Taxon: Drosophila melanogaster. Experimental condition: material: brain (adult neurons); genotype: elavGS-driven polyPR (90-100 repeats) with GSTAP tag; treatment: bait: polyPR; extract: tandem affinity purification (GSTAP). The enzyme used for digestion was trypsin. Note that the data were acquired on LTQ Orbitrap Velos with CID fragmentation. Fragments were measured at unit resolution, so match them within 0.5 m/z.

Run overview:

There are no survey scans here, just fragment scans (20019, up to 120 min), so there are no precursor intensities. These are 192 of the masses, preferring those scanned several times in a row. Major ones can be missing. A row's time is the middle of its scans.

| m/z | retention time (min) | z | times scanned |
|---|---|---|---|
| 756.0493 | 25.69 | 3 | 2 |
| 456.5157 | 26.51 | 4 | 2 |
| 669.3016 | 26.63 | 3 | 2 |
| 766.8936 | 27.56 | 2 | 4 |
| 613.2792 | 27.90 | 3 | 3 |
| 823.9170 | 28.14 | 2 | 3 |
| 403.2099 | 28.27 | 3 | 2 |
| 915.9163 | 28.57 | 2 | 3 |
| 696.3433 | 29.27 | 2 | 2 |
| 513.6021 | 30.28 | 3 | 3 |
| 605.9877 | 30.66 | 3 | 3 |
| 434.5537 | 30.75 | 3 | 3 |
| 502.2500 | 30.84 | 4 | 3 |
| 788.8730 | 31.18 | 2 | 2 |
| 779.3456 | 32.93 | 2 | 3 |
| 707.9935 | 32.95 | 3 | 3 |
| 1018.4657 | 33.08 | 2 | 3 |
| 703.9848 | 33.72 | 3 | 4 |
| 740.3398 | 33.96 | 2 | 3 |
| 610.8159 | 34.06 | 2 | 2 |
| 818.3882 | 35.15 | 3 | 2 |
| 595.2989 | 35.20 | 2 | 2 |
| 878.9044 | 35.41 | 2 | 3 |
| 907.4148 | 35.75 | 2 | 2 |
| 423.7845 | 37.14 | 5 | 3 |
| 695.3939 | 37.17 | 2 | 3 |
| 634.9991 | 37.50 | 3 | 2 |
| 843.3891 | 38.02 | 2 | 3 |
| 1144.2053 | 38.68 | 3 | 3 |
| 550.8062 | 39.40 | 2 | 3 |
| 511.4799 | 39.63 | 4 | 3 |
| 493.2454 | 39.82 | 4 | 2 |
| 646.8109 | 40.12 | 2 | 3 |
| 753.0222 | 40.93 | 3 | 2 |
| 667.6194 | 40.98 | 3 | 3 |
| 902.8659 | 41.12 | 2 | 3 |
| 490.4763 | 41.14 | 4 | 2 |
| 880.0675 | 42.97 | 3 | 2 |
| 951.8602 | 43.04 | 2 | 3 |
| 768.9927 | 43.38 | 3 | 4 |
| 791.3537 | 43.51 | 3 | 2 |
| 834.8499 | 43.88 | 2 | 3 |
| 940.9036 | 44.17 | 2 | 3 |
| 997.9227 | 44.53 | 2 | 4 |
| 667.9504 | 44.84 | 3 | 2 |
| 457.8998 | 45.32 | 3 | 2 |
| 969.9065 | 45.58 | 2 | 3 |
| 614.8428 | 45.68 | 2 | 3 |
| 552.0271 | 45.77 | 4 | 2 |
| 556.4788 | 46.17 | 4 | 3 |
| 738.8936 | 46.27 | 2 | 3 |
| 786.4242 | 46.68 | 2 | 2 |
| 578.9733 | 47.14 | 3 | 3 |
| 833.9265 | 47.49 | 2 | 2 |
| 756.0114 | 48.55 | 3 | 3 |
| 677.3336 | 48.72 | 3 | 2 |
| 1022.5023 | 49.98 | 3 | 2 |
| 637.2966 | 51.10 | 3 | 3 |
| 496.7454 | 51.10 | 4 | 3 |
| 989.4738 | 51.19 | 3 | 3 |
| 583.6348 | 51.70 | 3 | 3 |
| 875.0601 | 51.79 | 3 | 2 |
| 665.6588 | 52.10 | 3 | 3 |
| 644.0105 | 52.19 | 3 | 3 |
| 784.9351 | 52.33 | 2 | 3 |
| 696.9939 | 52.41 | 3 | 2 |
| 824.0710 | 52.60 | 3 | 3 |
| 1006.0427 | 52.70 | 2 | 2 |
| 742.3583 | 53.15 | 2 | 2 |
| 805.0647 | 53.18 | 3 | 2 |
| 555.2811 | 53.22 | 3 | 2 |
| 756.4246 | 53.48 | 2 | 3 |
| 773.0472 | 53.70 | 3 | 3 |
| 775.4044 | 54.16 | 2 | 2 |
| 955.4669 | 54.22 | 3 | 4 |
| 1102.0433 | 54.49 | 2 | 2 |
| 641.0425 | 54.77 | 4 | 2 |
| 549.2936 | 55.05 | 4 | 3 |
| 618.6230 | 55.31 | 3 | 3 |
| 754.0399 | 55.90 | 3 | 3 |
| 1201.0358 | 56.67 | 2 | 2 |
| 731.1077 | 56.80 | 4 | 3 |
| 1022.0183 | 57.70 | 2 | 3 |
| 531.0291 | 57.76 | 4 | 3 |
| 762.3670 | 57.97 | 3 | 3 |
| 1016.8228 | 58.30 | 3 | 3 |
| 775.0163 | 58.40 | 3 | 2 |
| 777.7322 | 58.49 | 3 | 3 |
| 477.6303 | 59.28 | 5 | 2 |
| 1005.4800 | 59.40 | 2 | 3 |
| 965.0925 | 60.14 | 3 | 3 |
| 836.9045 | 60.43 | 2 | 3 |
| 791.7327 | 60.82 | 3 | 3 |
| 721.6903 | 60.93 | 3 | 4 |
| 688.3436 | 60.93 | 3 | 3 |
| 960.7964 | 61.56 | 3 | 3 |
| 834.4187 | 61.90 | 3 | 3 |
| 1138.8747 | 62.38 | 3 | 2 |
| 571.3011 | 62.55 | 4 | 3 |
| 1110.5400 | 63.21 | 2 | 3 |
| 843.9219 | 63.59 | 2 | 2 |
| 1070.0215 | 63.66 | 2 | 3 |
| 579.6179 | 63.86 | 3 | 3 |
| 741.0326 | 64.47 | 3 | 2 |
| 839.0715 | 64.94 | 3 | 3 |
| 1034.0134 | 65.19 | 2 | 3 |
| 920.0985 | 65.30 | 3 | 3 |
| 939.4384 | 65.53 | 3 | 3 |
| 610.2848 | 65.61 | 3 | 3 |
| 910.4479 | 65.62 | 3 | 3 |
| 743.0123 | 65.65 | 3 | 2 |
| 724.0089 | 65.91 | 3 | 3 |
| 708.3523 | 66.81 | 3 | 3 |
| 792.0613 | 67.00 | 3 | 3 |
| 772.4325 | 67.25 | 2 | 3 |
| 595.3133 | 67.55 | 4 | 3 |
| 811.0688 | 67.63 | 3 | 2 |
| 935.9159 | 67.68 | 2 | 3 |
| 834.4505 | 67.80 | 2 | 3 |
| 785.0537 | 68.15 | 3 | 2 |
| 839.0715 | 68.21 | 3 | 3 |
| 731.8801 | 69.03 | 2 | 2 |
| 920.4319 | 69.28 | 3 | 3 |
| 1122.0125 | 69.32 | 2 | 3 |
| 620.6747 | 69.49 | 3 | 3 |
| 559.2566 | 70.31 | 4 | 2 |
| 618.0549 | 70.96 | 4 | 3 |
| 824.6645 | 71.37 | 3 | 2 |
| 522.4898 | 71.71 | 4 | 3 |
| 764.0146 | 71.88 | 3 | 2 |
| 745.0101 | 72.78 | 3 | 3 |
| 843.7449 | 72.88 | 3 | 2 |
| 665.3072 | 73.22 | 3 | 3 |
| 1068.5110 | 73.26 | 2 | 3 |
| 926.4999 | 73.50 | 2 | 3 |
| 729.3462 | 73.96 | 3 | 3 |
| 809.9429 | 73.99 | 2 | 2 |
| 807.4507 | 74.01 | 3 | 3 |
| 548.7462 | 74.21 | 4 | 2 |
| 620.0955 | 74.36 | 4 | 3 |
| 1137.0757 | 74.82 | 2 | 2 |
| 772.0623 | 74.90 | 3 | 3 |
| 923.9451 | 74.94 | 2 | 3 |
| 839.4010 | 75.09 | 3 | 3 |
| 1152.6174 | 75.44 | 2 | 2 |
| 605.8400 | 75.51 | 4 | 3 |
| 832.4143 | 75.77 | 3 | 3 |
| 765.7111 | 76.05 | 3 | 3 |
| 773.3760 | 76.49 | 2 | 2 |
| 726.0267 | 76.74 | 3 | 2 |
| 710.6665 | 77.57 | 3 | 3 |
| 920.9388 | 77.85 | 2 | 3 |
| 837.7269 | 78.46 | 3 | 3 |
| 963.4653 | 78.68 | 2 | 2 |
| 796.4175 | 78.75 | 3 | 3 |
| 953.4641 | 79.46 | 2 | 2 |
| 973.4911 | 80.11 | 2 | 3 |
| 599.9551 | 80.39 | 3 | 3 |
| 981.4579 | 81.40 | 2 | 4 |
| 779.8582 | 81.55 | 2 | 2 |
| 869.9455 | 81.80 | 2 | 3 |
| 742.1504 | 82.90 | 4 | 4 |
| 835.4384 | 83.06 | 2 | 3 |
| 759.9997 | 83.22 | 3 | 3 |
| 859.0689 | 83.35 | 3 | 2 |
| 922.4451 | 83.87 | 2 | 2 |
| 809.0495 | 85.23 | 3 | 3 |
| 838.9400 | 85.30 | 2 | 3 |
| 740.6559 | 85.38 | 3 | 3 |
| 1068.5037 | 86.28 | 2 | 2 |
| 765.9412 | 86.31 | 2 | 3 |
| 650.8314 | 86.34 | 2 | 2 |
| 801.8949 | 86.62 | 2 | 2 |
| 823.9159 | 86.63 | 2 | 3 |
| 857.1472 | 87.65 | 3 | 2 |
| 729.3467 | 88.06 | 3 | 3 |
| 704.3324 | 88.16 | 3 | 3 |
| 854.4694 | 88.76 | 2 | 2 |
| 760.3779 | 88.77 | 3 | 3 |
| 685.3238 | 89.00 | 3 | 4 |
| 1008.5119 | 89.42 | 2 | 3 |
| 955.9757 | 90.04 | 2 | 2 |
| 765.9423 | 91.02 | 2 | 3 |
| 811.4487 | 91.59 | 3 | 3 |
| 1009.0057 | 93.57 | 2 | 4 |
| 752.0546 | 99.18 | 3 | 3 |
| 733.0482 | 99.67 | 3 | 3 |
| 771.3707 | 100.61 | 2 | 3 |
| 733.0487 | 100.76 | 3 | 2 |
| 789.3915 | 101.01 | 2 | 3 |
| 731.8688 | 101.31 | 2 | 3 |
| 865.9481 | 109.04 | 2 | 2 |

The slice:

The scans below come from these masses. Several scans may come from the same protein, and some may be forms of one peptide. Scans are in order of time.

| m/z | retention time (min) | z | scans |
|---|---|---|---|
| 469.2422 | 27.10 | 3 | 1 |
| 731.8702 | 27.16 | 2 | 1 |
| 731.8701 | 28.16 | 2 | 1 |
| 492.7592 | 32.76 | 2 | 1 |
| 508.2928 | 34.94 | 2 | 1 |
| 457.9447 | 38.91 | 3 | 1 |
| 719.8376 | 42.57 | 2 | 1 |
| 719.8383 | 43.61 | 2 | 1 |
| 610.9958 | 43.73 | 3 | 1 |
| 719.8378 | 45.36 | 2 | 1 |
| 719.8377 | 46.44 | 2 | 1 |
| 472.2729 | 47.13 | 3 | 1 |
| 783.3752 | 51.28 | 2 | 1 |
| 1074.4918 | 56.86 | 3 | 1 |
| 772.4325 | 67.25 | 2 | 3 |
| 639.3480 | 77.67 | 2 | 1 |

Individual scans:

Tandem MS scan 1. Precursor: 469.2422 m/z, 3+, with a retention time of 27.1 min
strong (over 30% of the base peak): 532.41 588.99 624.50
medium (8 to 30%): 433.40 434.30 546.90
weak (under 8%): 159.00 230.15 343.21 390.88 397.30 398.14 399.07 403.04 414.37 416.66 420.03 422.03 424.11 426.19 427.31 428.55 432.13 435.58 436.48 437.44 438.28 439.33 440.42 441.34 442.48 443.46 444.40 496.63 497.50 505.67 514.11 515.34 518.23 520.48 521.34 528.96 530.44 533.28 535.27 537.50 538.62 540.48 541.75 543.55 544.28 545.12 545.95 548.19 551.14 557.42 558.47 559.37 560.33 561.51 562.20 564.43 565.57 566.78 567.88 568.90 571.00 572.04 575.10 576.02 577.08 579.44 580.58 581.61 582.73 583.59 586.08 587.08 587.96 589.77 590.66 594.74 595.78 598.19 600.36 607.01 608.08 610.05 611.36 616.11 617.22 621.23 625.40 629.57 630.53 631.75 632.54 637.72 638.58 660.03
Candidate: SAAIAC(+57.02)RGEIETK (almost certain, 99%)
Protein: Calcium-transporting ATPase sarcoplasmic/endoplasmic reticulum type (SERCA, P22700)
Annotation: y9²⁺ at 532.41 | y10²⁺ at 588.99 | y11²⁺ at 624.50 | b4 at 343.21 | y12-H2O³⁺ at 434.30

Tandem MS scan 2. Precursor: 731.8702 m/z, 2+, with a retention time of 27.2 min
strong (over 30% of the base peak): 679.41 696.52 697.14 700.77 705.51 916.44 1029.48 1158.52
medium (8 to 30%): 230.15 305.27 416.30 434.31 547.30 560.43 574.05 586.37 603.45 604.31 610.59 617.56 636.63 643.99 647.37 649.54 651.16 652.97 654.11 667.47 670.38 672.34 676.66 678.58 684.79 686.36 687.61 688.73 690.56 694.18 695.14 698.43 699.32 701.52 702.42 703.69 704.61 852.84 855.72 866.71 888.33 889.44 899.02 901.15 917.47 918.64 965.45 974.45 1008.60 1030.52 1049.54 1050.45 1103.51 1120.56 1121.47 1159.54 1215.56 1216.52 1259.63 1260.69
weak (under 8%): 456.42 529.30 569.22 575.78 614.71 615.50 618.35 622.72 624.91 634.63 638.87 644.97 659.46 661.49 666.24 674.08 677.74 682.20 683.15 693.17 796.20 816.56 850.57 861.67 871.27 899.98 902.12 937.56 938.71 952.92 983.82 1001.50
Candidate: unassigned

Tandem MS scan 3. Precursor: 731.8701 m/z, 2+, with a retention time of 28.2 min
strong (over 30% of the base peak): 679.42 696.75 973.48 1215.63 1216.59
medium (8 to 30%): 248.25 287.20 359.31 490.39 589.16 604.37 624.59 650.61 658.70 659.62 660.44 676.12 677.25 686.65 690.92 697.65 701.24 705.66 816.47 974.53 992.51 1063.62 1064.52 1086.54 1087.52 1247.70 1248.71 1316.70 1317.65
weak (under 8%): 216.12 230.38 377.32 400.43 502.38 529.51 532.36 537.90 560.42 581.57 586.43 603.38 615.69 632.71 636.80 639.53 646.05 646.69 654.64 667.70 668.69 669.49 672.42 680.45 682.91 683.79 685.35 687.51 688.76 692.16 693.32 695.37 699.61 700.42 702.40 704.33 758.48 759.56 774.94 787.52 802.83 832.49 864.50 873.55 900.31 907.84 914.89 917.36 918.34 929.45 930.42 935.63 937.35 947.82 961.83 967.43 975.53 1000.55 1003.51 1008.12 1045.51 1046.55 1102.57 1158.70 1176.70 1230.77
Relative to scan 1, the neutral mass is about 57.02 Da heavier. The peaks in common include scan 1's y9²⁺, y10²⁺ and y11²⁺.
Candidate: (+57.02)-SAAIAC(+57.02)RGEIETK (more likely than not, 70%) / something else (less likely, 30%)
Protein: Calcium-transporting ATPase sarcoplasmic/endoplasmic reticulum type (SERCA, P22700), if the peptide is right
Annotation: y2 at 248.25 | y3 at 377.32 | y4 at 490.39 | y7 at 832.49 | y8 at 992.51 | y9 at 1063.62 | y9²⁺ at 532.36 | y10 at 1176.70 | y10²⁺ at 589.16 | y11 at 1247.70 | y11²⁺ at 624.59 | b2 at 216.12 | b3 at 287.20 | b7 at 787.52 | b9 at 973.48 | b10 at 1086.54 | b11 at 1215.63 | b12 at 1316.70 | y3-H2O at 359.31 | y9-H2O at 1045.51 | y9-NH3 at 1046.55 | y10-H2O at 1158.70 | a6 at 603.38 | a8 at 816.47 | y9+i at 1064.52 | b10+i at 1087.52 | b11+i at 1216.59 | y11+i at 1248.71

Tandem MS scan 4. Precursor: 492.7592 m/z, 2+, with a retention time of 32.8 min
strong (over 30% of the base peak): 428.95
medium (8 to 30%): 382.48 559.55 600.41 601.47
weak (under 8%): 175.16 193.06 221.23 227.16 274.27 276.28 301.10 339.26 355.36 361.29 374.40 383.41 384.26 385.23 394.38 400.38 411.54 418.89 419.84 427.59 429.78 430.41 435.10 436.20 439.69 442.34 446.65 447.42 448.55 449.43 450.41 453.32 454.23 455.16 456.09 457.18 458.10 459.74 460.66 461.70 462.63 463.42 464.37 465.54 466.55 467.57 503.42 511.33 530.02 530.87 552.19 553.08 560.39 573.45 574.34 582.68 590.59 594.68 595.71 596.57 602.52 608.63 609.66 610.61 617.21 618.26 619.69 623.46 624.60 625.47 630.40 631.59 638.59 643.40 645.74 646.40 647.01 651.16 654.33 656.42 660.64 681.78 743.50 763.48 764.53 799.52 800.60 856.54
Candidate: GAPEGVLE(+57.02)R (highly likely, 90%)
Protein: Calcium-transporting ATPase sarcoplasmic/endoplasmic reticulum type (SERCA, P22700)
Annotation: y2 at 361.29 | y5 at 630.40 | y7²⁺ at 428.95 | y8²⁺ at 464.37 | b6 at 511.33 | b7 at 624.60 | a5 at 384.26 | b7+i at 625.47 | y5+i at 631.59

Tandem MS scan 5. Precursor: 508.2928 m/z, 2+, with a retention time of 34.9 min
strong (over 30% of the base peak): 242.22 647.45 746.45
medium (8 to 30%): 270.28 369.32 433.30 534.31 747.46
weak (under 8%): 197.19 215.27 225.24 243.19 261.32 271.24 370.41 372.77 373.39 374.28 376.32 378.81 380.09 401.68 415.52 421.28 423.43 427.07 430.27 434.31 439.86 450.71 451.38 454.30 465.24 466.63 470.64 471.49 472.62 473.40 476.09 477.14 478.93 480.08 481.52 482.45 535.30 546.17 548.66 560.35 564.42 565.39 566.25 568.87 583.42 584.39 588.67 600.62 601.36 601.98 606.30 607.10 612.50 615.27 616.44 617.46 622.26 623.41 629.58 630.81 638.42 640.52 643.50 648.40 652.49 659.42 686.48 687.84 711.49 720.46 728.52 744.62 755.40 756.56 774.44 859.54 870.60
Candidate: (+57.02)-VIVITGDNK (highly likely, 85%) / something else (less likely, 15%)
Protein: Calcium-transporting ATPase sarcoplasmic/endoplasmic reticulum type (SERCA, P22700)
Annotation: y2 at 261.32 | y4 at 433.30 | y5 at 534.31 | y6 at 647.45 | y7 at 746.45 | y8 at 859.54 | b2 at 270.28 | b3 at 369.32 | b4 at 482.45 | b5 at 583.42 | y7-H2O at 728.52 | b5-H2O at 565.39 | a2 at 242.22 | b3+i at 370.41 | y4+i at 434.31 | y5+i at 535.30 | b5-H2O+i at 566.25 | b5+i at 584.39 | y6+i at 648.40 | y7+i at 747.46

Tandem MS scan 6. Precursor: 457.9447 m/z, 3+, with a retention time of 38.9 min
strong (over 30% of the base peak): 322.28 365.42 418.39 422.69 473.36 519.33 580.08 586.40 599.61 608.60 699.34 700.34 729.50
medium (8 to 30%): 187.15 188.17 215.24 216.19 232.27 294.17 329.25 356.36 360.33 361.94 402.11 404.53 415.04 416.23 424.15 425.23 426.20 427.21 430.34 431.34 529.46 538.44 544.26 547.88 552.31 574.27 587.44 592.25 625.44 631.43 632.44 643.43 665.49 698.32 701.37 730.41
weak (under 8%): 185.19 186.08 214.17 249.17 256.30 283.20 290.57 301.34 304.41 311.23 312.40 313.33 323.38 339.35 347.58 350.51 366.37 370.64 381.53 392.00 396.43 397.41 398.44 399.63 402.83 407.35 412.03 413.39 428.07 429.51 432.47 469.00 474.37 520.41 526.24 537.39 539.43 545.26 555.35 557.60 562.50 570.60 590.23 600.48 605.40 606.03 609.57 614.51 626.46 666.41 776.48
Candidate: (+57.02)-VGTTKVPLTSALK (more likely than not, 75%) / something else (less likely, 25%)
Protein: Calcium-transporting ATPase sarcoplasmic/endoplasmic reticulum type (SERCA, P22700), if the peptide is right
Annotation: y4 at 418.39 | y5 at 519.33 | y6 at 632.44 | y7 at 729.50 | y7²⁺ at 365.42 | y8²⁺ at 415.04 | y10²⁺ at 529.46 | y11²⁺ at 580.08 | y12²⁺ at 608.60 | b2 at 214.17 | b4 at 416.23 | b5 at 544.26 | b6 at 643.43 | b6²⁺ at 322.28 | b8²⁺ at 427.21 | b7-H2O²⁺ at 361.94 | y5+i at 520.41 | b5+i at 545.26 | y7+i at 730.41

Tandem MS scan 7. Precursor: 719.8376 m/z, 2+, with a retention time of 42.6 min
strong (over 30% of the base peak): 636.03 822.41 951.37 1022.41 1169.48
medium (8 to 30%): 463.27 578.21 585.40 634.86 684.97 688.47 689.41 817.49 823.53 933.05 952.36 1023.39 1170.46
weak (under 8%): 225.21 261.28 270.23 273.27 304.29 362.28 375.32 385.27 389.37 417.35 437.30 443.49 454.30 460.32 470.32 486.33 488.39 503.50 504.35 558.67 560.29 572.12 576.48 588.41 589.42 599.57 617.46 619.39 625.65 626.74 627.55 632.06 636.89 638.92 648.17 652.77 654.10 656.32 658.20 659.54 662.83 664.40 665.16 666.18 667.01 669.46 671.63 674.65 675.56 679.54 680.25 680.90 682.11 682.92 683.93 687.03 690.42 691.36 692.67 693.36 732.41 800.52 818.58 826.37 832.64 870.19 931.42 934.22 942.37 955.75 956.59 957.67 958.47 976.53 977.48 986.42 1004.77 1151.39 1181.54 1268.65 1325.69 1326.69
Candidate: no peptide assigned

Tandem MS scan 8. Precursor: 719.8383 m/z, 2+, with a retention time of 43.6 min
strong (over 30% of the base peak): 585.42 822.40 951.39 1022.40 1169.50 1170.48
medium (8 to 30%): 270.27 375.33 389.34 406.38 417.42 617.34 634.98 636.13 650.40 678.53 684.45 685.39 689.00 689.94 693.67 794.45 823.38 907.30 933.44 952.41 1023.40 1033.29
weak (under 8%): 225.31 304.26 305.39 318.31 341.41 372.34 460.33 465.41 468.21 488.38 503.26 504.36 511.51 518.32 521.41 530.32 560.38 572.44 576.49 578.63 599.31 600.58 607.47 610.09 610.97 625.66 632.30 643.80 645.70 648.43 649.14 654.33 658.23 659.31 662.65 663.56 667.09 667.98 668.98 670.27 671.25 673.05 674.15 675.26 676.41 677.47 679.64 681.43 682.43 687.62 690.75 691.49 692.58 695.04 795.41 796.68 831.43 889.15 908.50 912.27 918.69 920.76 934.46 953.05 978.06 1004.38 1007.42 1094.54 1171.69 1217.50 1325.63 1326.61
Candidate: IGVFAED(+57.02)EDTTGK (more likely than not, 75%) / something else (less likely, 25%)
Protein: Calcium-transporting ATPase sarcoplasmic/endoplasmic reticulum type (SERCA, P22700), if the peptide is right
Annotation: y4 at 406.38 | y5 at 521.41 | y6 at 650.40 | y7 at 822.40 | y8 at 951.39 | y9 at 1022.40 | y10 at 1169.50 | y10²⁺ at 585.42 | y11²⁺ at 634.98 | y12 at 1325.63 | b3 at 270.27 | b4 at 417.42 | b5 at 488.38 | b6 at 617.34 | y6-H2O at 632.30 | y8-H2O at 933.44 | y9-H2O at 1004.38 | b6-H2O at 599.31 | b11-H2O at 1217.50 | a4 at 389.34 | a5 at 460.33 | y7+i at 823.38 | y8+i at 952.41 | y9+i at 1023.40 | y10+i at 1170.48 | y12+i at 1326.61

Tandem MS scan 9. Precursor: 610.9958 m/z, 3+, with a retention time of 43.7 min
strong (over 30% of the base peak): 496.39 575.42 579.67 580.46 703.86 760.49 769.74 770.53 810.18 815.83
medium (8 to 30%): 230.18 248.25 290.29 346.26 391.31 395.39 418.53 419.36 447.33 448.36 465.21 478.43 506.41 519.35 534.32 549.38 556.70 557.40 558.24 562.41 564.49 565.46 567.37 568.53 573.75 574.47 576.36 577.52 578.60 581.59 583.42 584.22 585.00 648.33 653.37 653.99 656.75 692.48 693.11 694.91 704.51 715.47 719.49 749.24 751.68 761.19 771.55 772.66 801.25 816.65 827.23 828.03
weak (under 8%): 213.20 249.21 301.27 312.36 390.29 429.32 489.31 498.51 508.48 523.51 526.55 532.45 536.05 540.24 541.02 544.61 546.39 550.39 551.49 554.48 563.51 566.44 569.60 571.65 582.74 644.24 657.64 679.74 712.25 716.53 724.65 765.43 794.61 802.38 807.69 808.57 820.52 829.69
Candidate: VIVITGDNKATAEAIC(+57.02)R (almost certain, 99%)
Protein: Calcium-transporting ATPase sarcoplasmic/endoplasmic reticulum type (SERCA, P22700)
Annotation: y4 at 519.35 | y5 at 648.33 | y6 at 719.49 | y10²⁺ at 567.37 | y12²⁺ at 653.37 | y13²⁺ at 703.86 | y14²⁺ at 760.49 | y15²⁺ at 810.18 | b2 at 213.20 | b3 at 312.36 | b6 at 583.42 | b10²⁺ at 506.41 | b14²⁺ at 692.48 | b15²⁺ at 749.24

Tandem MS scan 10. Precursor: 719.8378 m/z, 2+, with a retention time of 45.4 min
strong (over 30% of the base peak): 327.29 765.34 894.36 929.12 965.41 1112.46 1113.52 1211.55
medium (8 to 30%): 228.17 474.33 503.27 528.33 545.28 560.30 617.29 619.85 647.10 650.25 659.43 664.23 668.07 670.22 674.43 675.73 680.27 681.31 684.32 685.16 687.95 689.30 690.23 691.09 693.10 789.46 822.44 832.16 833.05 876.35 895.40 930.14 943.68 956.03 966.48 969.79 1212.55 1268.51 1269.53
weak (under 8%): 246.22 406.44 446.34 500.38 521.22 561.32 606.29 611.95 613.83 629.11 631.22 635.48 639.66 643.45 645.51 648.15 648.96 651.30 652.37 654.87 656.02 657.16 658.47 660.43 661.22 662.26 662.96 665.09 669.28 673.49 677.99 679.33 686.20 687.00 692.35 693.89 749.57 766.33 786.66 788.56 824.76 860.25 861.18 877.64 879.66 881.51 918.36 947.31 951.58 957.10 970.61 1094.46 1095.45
Candidate: (+57.02)-IGVFAEDEDTTGK (more likely than not, 70%) / something else (less likely, 30%)
Protein: Calcium-transporting ATPase sarcoplasmic/endoplasmic reticulum type (SERCA, P22700), if the peptide is right
Annotation: y5 at 521.22 | y6 at 650.25 | y7 at 765.34 | y8 at 894.36 | y9 at 965.41 | y10 at 1112.46 | y11 at 1211.55 | y11²⁺ at 606.29 | y12 at 1268.51 | b2 at 228.17 | b3 at 327.29 | b4 at 474.33 | b5 at 545.28 | b6 at 674.43 | b7 at 789.46 | b8 at 918.36 | y5-H2O at 503.27 | y8-H2O at 876.35 | y9-H2O at 947.31 | y10-H2O at 1094.46 | b5-NH3 at 528.33 | a4 at 446.34 | y6+i at 651.30 | y7+i at 766.33 | y8+i at 895.40 | y9+i at 966.48 | y10+i at 1113.52 | y11+i at 1212.55 | y12+i at 1269.53

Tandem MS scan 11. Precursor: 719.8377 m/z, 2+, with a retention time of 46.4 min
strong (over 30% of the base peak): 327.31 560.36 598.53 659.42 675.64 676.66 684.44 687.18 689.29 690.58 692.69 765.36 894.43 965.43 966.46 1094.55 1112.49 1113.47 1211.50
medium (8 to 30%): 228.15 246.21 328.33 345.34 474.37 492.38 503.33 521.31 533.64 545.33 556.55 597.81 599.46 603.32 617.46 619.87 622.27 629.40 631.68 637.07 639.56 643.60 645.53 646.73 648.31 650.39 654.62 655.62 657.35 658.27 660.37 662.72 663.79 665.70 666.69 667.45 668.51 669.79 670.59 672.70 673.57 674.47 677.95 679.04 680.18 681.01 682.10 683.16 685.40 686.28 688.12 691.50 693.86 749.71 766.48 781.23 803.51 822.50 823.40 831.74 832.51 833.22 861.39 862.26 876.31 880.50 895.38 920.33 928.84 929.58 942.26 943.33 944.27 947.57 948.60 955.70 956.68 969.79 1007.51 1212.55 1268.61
Candidate: (+57.02)-IGVFAEDEDTTGK (more likely than not, 75%) / something else (less likely, 25%)
Protein: Calcium-transporting ATPase sarcoplasmic/endoplasmic reticulum type (SERCA, P22700), if the peptide is right
Annotation: y5 at 521.31 | y6 at 650.39 | y7 at 765.36 | y8 at 894.43 | y9 at 965.43 | y10 at 1112.49 | y11 at 1211.50 | y12 at 1268.61 | b2 at 228.15 | b3 at 327.31 | b4 at 474.37 | b5 at 545.33 | b6 at 674.47 | y7+i at 766.48 | y8+i at 895.38 | y9+i at 966.46 | y10+i at 1113.47 | y11+i at 1212.55

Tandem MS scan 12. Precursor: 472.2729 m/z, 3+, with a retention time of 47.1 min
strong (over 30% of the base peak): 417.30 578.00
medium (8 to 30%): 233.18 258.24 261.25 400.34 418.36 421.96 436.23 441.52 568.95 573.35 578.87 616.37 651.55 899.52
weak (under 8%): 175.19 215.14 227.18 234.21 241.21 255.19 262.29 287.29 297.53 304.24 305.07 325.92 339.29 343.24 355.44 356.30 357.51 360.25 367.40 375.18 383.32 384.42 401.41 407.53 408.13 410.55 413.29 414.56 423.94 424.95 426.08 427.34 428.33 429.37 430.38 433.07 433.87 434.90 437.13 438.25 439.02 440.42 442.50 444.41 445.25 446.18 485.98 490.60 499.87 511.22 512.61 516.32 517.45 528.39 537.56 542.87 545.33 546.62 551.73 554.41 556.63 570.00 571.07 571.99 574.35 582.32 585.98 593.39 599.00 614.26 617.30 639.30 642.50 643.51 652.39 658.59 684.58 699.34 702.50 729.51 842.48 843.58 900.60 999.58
Candidate: LFVKGAPEGVLER (almost certain, 99%)
Protein: Calcium-transporting ATPase sarcoplasmic/endoplasmic reticulum type (SERCA, P22700)
Annotation: y1 at 175.19 | y2 at 304.24 | y3 at 417.30 | y4 at 516.32 | y5 at 573.35 | y6 at 702.50 | y7²⁺ at 400.34 | y8²⁺ at 436.23 | y11²⁺ at 578.00 | y12²⁺ at 651.55 | b2 at 261.25 | b5 at 545.33 | b6 at 616.37 | b8 at 842.48 | b8²⁺ at 421.96 | b9 at 899.52 | b10²⁺ at 499.87 | y11-H2O²⁺ at 568.95 | b9-H2O²⁺ at 441.52 | a2 at 233.18 | y3+i at 418.36 | y4+i at 517.45 | y5+i at 574.35 | b6+i at 617.30 | b8+i at 843.58 | b9+i at 900.60

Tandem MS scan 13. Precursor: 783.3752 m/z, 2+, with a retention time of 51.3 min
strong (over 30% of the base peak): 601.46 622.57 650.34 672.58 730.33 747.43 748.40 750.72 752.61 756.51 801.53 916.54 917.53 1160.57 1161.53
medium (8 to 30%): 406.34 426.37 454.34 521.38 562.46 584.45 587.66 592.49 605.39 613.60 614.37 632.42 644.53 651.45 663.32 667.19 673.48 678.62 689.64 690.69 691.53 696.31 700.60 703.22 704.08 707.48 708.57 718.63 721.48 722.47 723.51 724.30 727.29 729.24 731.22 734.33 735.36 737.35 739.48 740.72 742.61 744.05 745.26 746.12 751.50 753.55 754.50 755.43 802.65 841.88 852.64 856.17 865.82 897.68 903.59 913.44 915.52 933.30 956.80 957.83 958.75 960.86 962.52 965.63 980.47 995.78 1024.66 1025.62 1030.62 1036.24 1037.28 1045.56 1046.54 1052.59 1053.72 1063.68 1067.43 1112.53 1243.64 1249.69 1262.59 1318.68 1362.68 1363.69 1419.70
Candidate: (+27.99)-RIGVFAEDEDTTGK (about even, 60%) / something else (about even, 40%)
Protein: Calcium-transporting ATPase sarcoplasmic/endoplasmic reticulum type (SERCA, P22700), if the peptide is right
Annotation: y4 at 406.34 | y5 at 521.38 | y6 at 650.34 | y9 at 965.63 | y10 at 1112.53 | b4 at 454.34 | b5 at 601.46 | b6 at 672.58 | b7 at 801.53 | b8 at 916.54 | b9 at 1045.56 | b10 at 1160.57 | b12 at 1362.68 | b13 at 1419.70 | y7-NH3 at 748.40 | b5-NH3 at 584.45 | b11-H2O at 1243.64 | a4 at 426.37 | y6+i at 651.45 | b6+i at 673.48 | b7+i at 802.65 | b8+i at 917.53 | b9+i at 1046.54 | b10+i at 1161.53

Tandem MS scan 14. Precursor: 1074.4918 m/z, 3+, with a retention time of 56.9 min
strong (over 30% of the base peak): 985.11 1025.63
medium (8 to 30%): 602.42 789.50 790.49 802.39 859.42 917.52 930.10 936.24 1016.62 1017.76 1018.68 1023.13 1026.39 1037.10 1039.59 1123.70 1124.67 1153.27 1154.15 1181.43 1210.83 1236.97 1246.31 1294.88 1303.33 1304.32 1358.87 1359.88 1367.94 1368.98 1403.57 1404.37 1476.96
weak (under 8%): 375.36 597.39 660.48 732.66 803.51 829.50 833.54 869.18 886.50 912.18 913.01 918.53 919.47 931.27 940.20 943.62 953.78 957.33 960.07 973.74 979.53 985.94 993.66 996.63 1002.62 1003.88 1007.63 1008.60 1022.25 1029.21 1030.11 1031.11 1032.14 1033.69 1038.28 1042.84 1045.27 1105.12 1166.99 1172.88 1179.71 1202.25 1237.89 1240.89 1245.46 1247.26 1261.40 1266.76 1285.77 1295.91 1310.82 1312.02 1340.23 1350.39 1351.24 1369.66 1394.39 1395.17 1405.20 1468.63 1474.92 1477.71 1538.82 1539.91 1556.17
Candidate: IGVFAEDEDTTGKSYSGREFDDLSPTEQK (almost certain, 99%)
Protein: Calcium-transporting ATPase sarcoplasmic/endoplasmic reticulum type (SERCA, P22700)
Annotation: y5 at 602.42 | y7 at 802.39 | y8 at 917.52 | y15²⁺ at 886.50 | y16²⁺ at 930.10 | y20²⁺ at 1123.70 | y21²⁺ at 1181.43 | y23²⁺ at 1303.33 | y24²⁺ at 1367.94 | y25²⁺ at 1403.57 | y26²⁺ at 1476.96 | y28³⁺ at 1037.10 | b21²⁺ at 1153.27 | b22²⁺ at 1210.83 | b24²⁺ at 1310.82 | b28³⁺ at 1025.63 | y26³⁺ or y17-H2O²⁺ at 985.11 | y24-H2O²⁺ or b25²⁺ at 1358.87 | y7+i at 803.51 | y8+i at 918.53

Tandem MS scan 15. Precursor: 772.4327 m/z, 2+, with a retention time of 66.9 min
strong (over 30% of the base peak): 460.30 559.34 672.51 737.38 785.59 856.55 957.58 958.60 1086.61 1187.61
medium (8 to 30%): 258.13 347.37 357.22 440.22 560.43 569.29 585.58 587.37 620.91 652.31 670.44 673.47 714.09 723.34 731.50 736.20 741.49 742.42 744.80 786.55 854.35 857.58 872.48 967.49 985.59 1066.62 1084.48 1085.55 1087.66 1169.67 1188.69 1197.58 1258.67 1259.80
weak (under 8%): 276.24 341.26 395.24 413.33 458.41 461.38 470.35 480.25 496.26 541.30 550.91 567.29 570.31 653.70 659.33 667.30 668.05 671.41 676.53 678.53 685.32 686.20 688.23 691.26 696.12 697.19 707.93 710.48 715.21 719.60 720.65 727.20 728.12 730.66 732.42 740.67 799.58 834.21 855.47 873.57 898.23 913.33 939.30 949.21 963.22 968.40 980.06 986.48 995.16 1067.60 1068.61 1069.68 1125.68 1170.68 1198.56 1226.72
Candidate: VGEATETALIVLAEK (almost certain, 99%)
Protein: Calcium-transporting ATPase sarcoplasmic/endoplasmic reticulum type (SERCA, P22700)
Annotation: y2 at 276.24 | y4 at 460.30 | y5 at 559.34 | y6 at 672.51 | y7 at 785.59 | y8 at 856.55 | y9 at 957.58 | y10 at 1086.61 | y11 at 1187.61 | y12 at 1258.67 | b4 at 357.22 | b6 at 587.37 | b7 at 688.23 | b9 at 872.48 | b10 at 985.59 | b11 at 1084.48 | b12 at 1197.58 | y5-H2O at 541.30 | y10-H2O at 1068.61 | y12-H2O²⁺ at 620.91 | y14-H2O²⁺ at 714.09 | b5-H2O at 440.22 | b6-H2O at 569.29 | b9-H2O at 854.35 | b10-H2O at 967.49 | b11-H2O at 1066.62 | a3 or y2-H2O at 258.13 | y11-H2O or a12 at 1169.67 | y4+i at 461.38 | y5+i at 560.43 | b6-H2O+i at 570.31 | y6+i at 673.47 | y7+i at 786.55 | b9-H2O+i at 855.47 | y8+i at 857.58 | b9+i at 873.57 | y9+i at 958.60 | b10-H2O+i at 968.40 | b10+i at 986.48 | b11-H2O+i at 1067.60 | b11+i at 1085.55 | y10+i at 1087.66 | y11+i at 1188.69 | b12+i at 1198.56 | y12+i at 1259.80

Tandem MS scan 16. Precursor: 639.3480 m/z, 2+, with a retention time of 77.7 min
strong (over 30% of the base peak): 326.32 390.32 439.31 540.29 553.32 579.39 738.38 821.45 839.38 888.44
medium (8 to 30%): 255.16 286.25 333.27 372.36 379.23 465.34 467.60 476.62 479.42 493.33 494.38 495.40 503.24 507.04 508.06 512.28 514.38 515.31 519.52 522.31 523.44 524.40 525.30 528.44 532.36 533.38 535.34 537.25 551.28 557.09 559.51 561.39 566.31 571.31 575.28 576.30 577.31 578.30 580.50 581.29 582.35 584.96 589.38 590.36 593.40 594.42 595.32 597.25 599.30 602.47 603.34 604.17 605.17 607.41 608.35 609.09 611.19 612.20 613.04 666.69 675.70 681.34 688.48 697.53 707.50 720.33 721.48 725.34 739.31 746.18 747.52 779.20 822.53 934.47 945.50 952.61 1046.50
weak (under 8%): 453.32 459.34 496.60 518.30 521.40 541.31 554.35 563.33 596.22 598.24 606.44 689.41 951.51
Candidate: (+27.99)-ILALTGQYGTGR (highly likely, 90%)
Protein: Calcium-transporting ATPase sarcoplasmic/endoplasmic reticulum type (SERCA, P22700)
Annotation: y3 at 333.27 | y4 at 390.32 | y5 at 553.32 | y6 at 681.34 | y7 at 738.38 | y8 at 839.38 | y9 at 952.61 | b2 at 255.16 | b3 at 326.32 | b4 at 439.31 | b5 at 540.29 | b8 at 888.44 | b9 at 945.50 | b10 at 1046.50 | y7-H2O at 720.33 | y9-H2O at 934.47 | b5-H2O at 522.31 | b6-H2O at 579.39 | y10²⁺ or a5 at 512.28 | b5+i at 541.31 | y5+i at 554.35 | b6-H2O+i at 580.50 | y7-H2O+i at 721.48 | y7+i at 739.31

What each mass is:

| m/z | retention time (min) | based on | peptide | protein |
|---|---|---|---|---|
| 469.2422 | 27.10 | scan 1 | SAAIAC(+57.02)RGEIETK | SERCA |
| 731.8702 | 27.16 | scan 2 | unknown | - |
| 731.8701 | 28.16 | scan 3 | (+57.02)-SAAIAC(+57.02)RGEIETK (uncertain) | SERCA, if the peptide is right |
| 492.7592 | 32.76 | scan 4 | GAPEGVLE(+57.02)R | SERCA |
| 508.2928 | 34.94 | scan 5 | (+57.02)-VIVITGDNK | SERCA |
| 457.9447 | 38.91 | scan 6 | (+57.02)-VGTTKVPLTSALK (uncertain) | SERCA, if the peptide is right |
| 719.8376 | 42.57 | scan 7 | unknown | - |
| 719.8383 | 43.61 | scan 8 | IGVFAED(+57.02)EDTTGK (uncertain) | SERCA, if the peptide is right |
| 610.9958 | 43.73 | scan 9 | VIVITGDNKATAEAIC(+57.02)R | SERCA |
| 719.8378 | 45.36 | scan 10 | (+57.02)-IGVFAEDEDTTGK (uncertain) | SERCA, if the peptide is right |
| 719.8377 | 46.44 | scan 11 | (+57.02)-IGVFAEDEDTTGK (uncertain) | SERCA, if the peptide is right |
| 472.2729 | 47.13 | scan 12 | LFVKGAPEGVLER | SERCA |
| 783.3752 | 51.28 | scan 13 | (+27.99)-RIGVFAEDEDTTGK (uncertain) | SERCA, if the peptide is right |
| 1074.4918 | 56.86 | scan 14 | IGVFAEDEDTTGKSYSGREFDDLSPTEQK | SERCA |
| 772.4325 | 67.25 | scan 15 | VGEATETALIVLAEK | SERCA |
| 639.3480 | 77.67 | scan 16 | (+27.99)-ILALTGQYGTGR | SERCA |

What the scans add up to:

- Scans 1, 4, 5, 9, 12, 14, 15 and 16: 8 peptides of Calcium-transporting ATPase sarcoplasmic/endoplasmic reticulum type (SERCA, P22700). These scans cover residues 437-451, 466-478, 512-524, 545-556, 621-637 and 639-667 of its 1020 residues. Scans 3, 6, 8, 10, 11 and 13 may belong here too.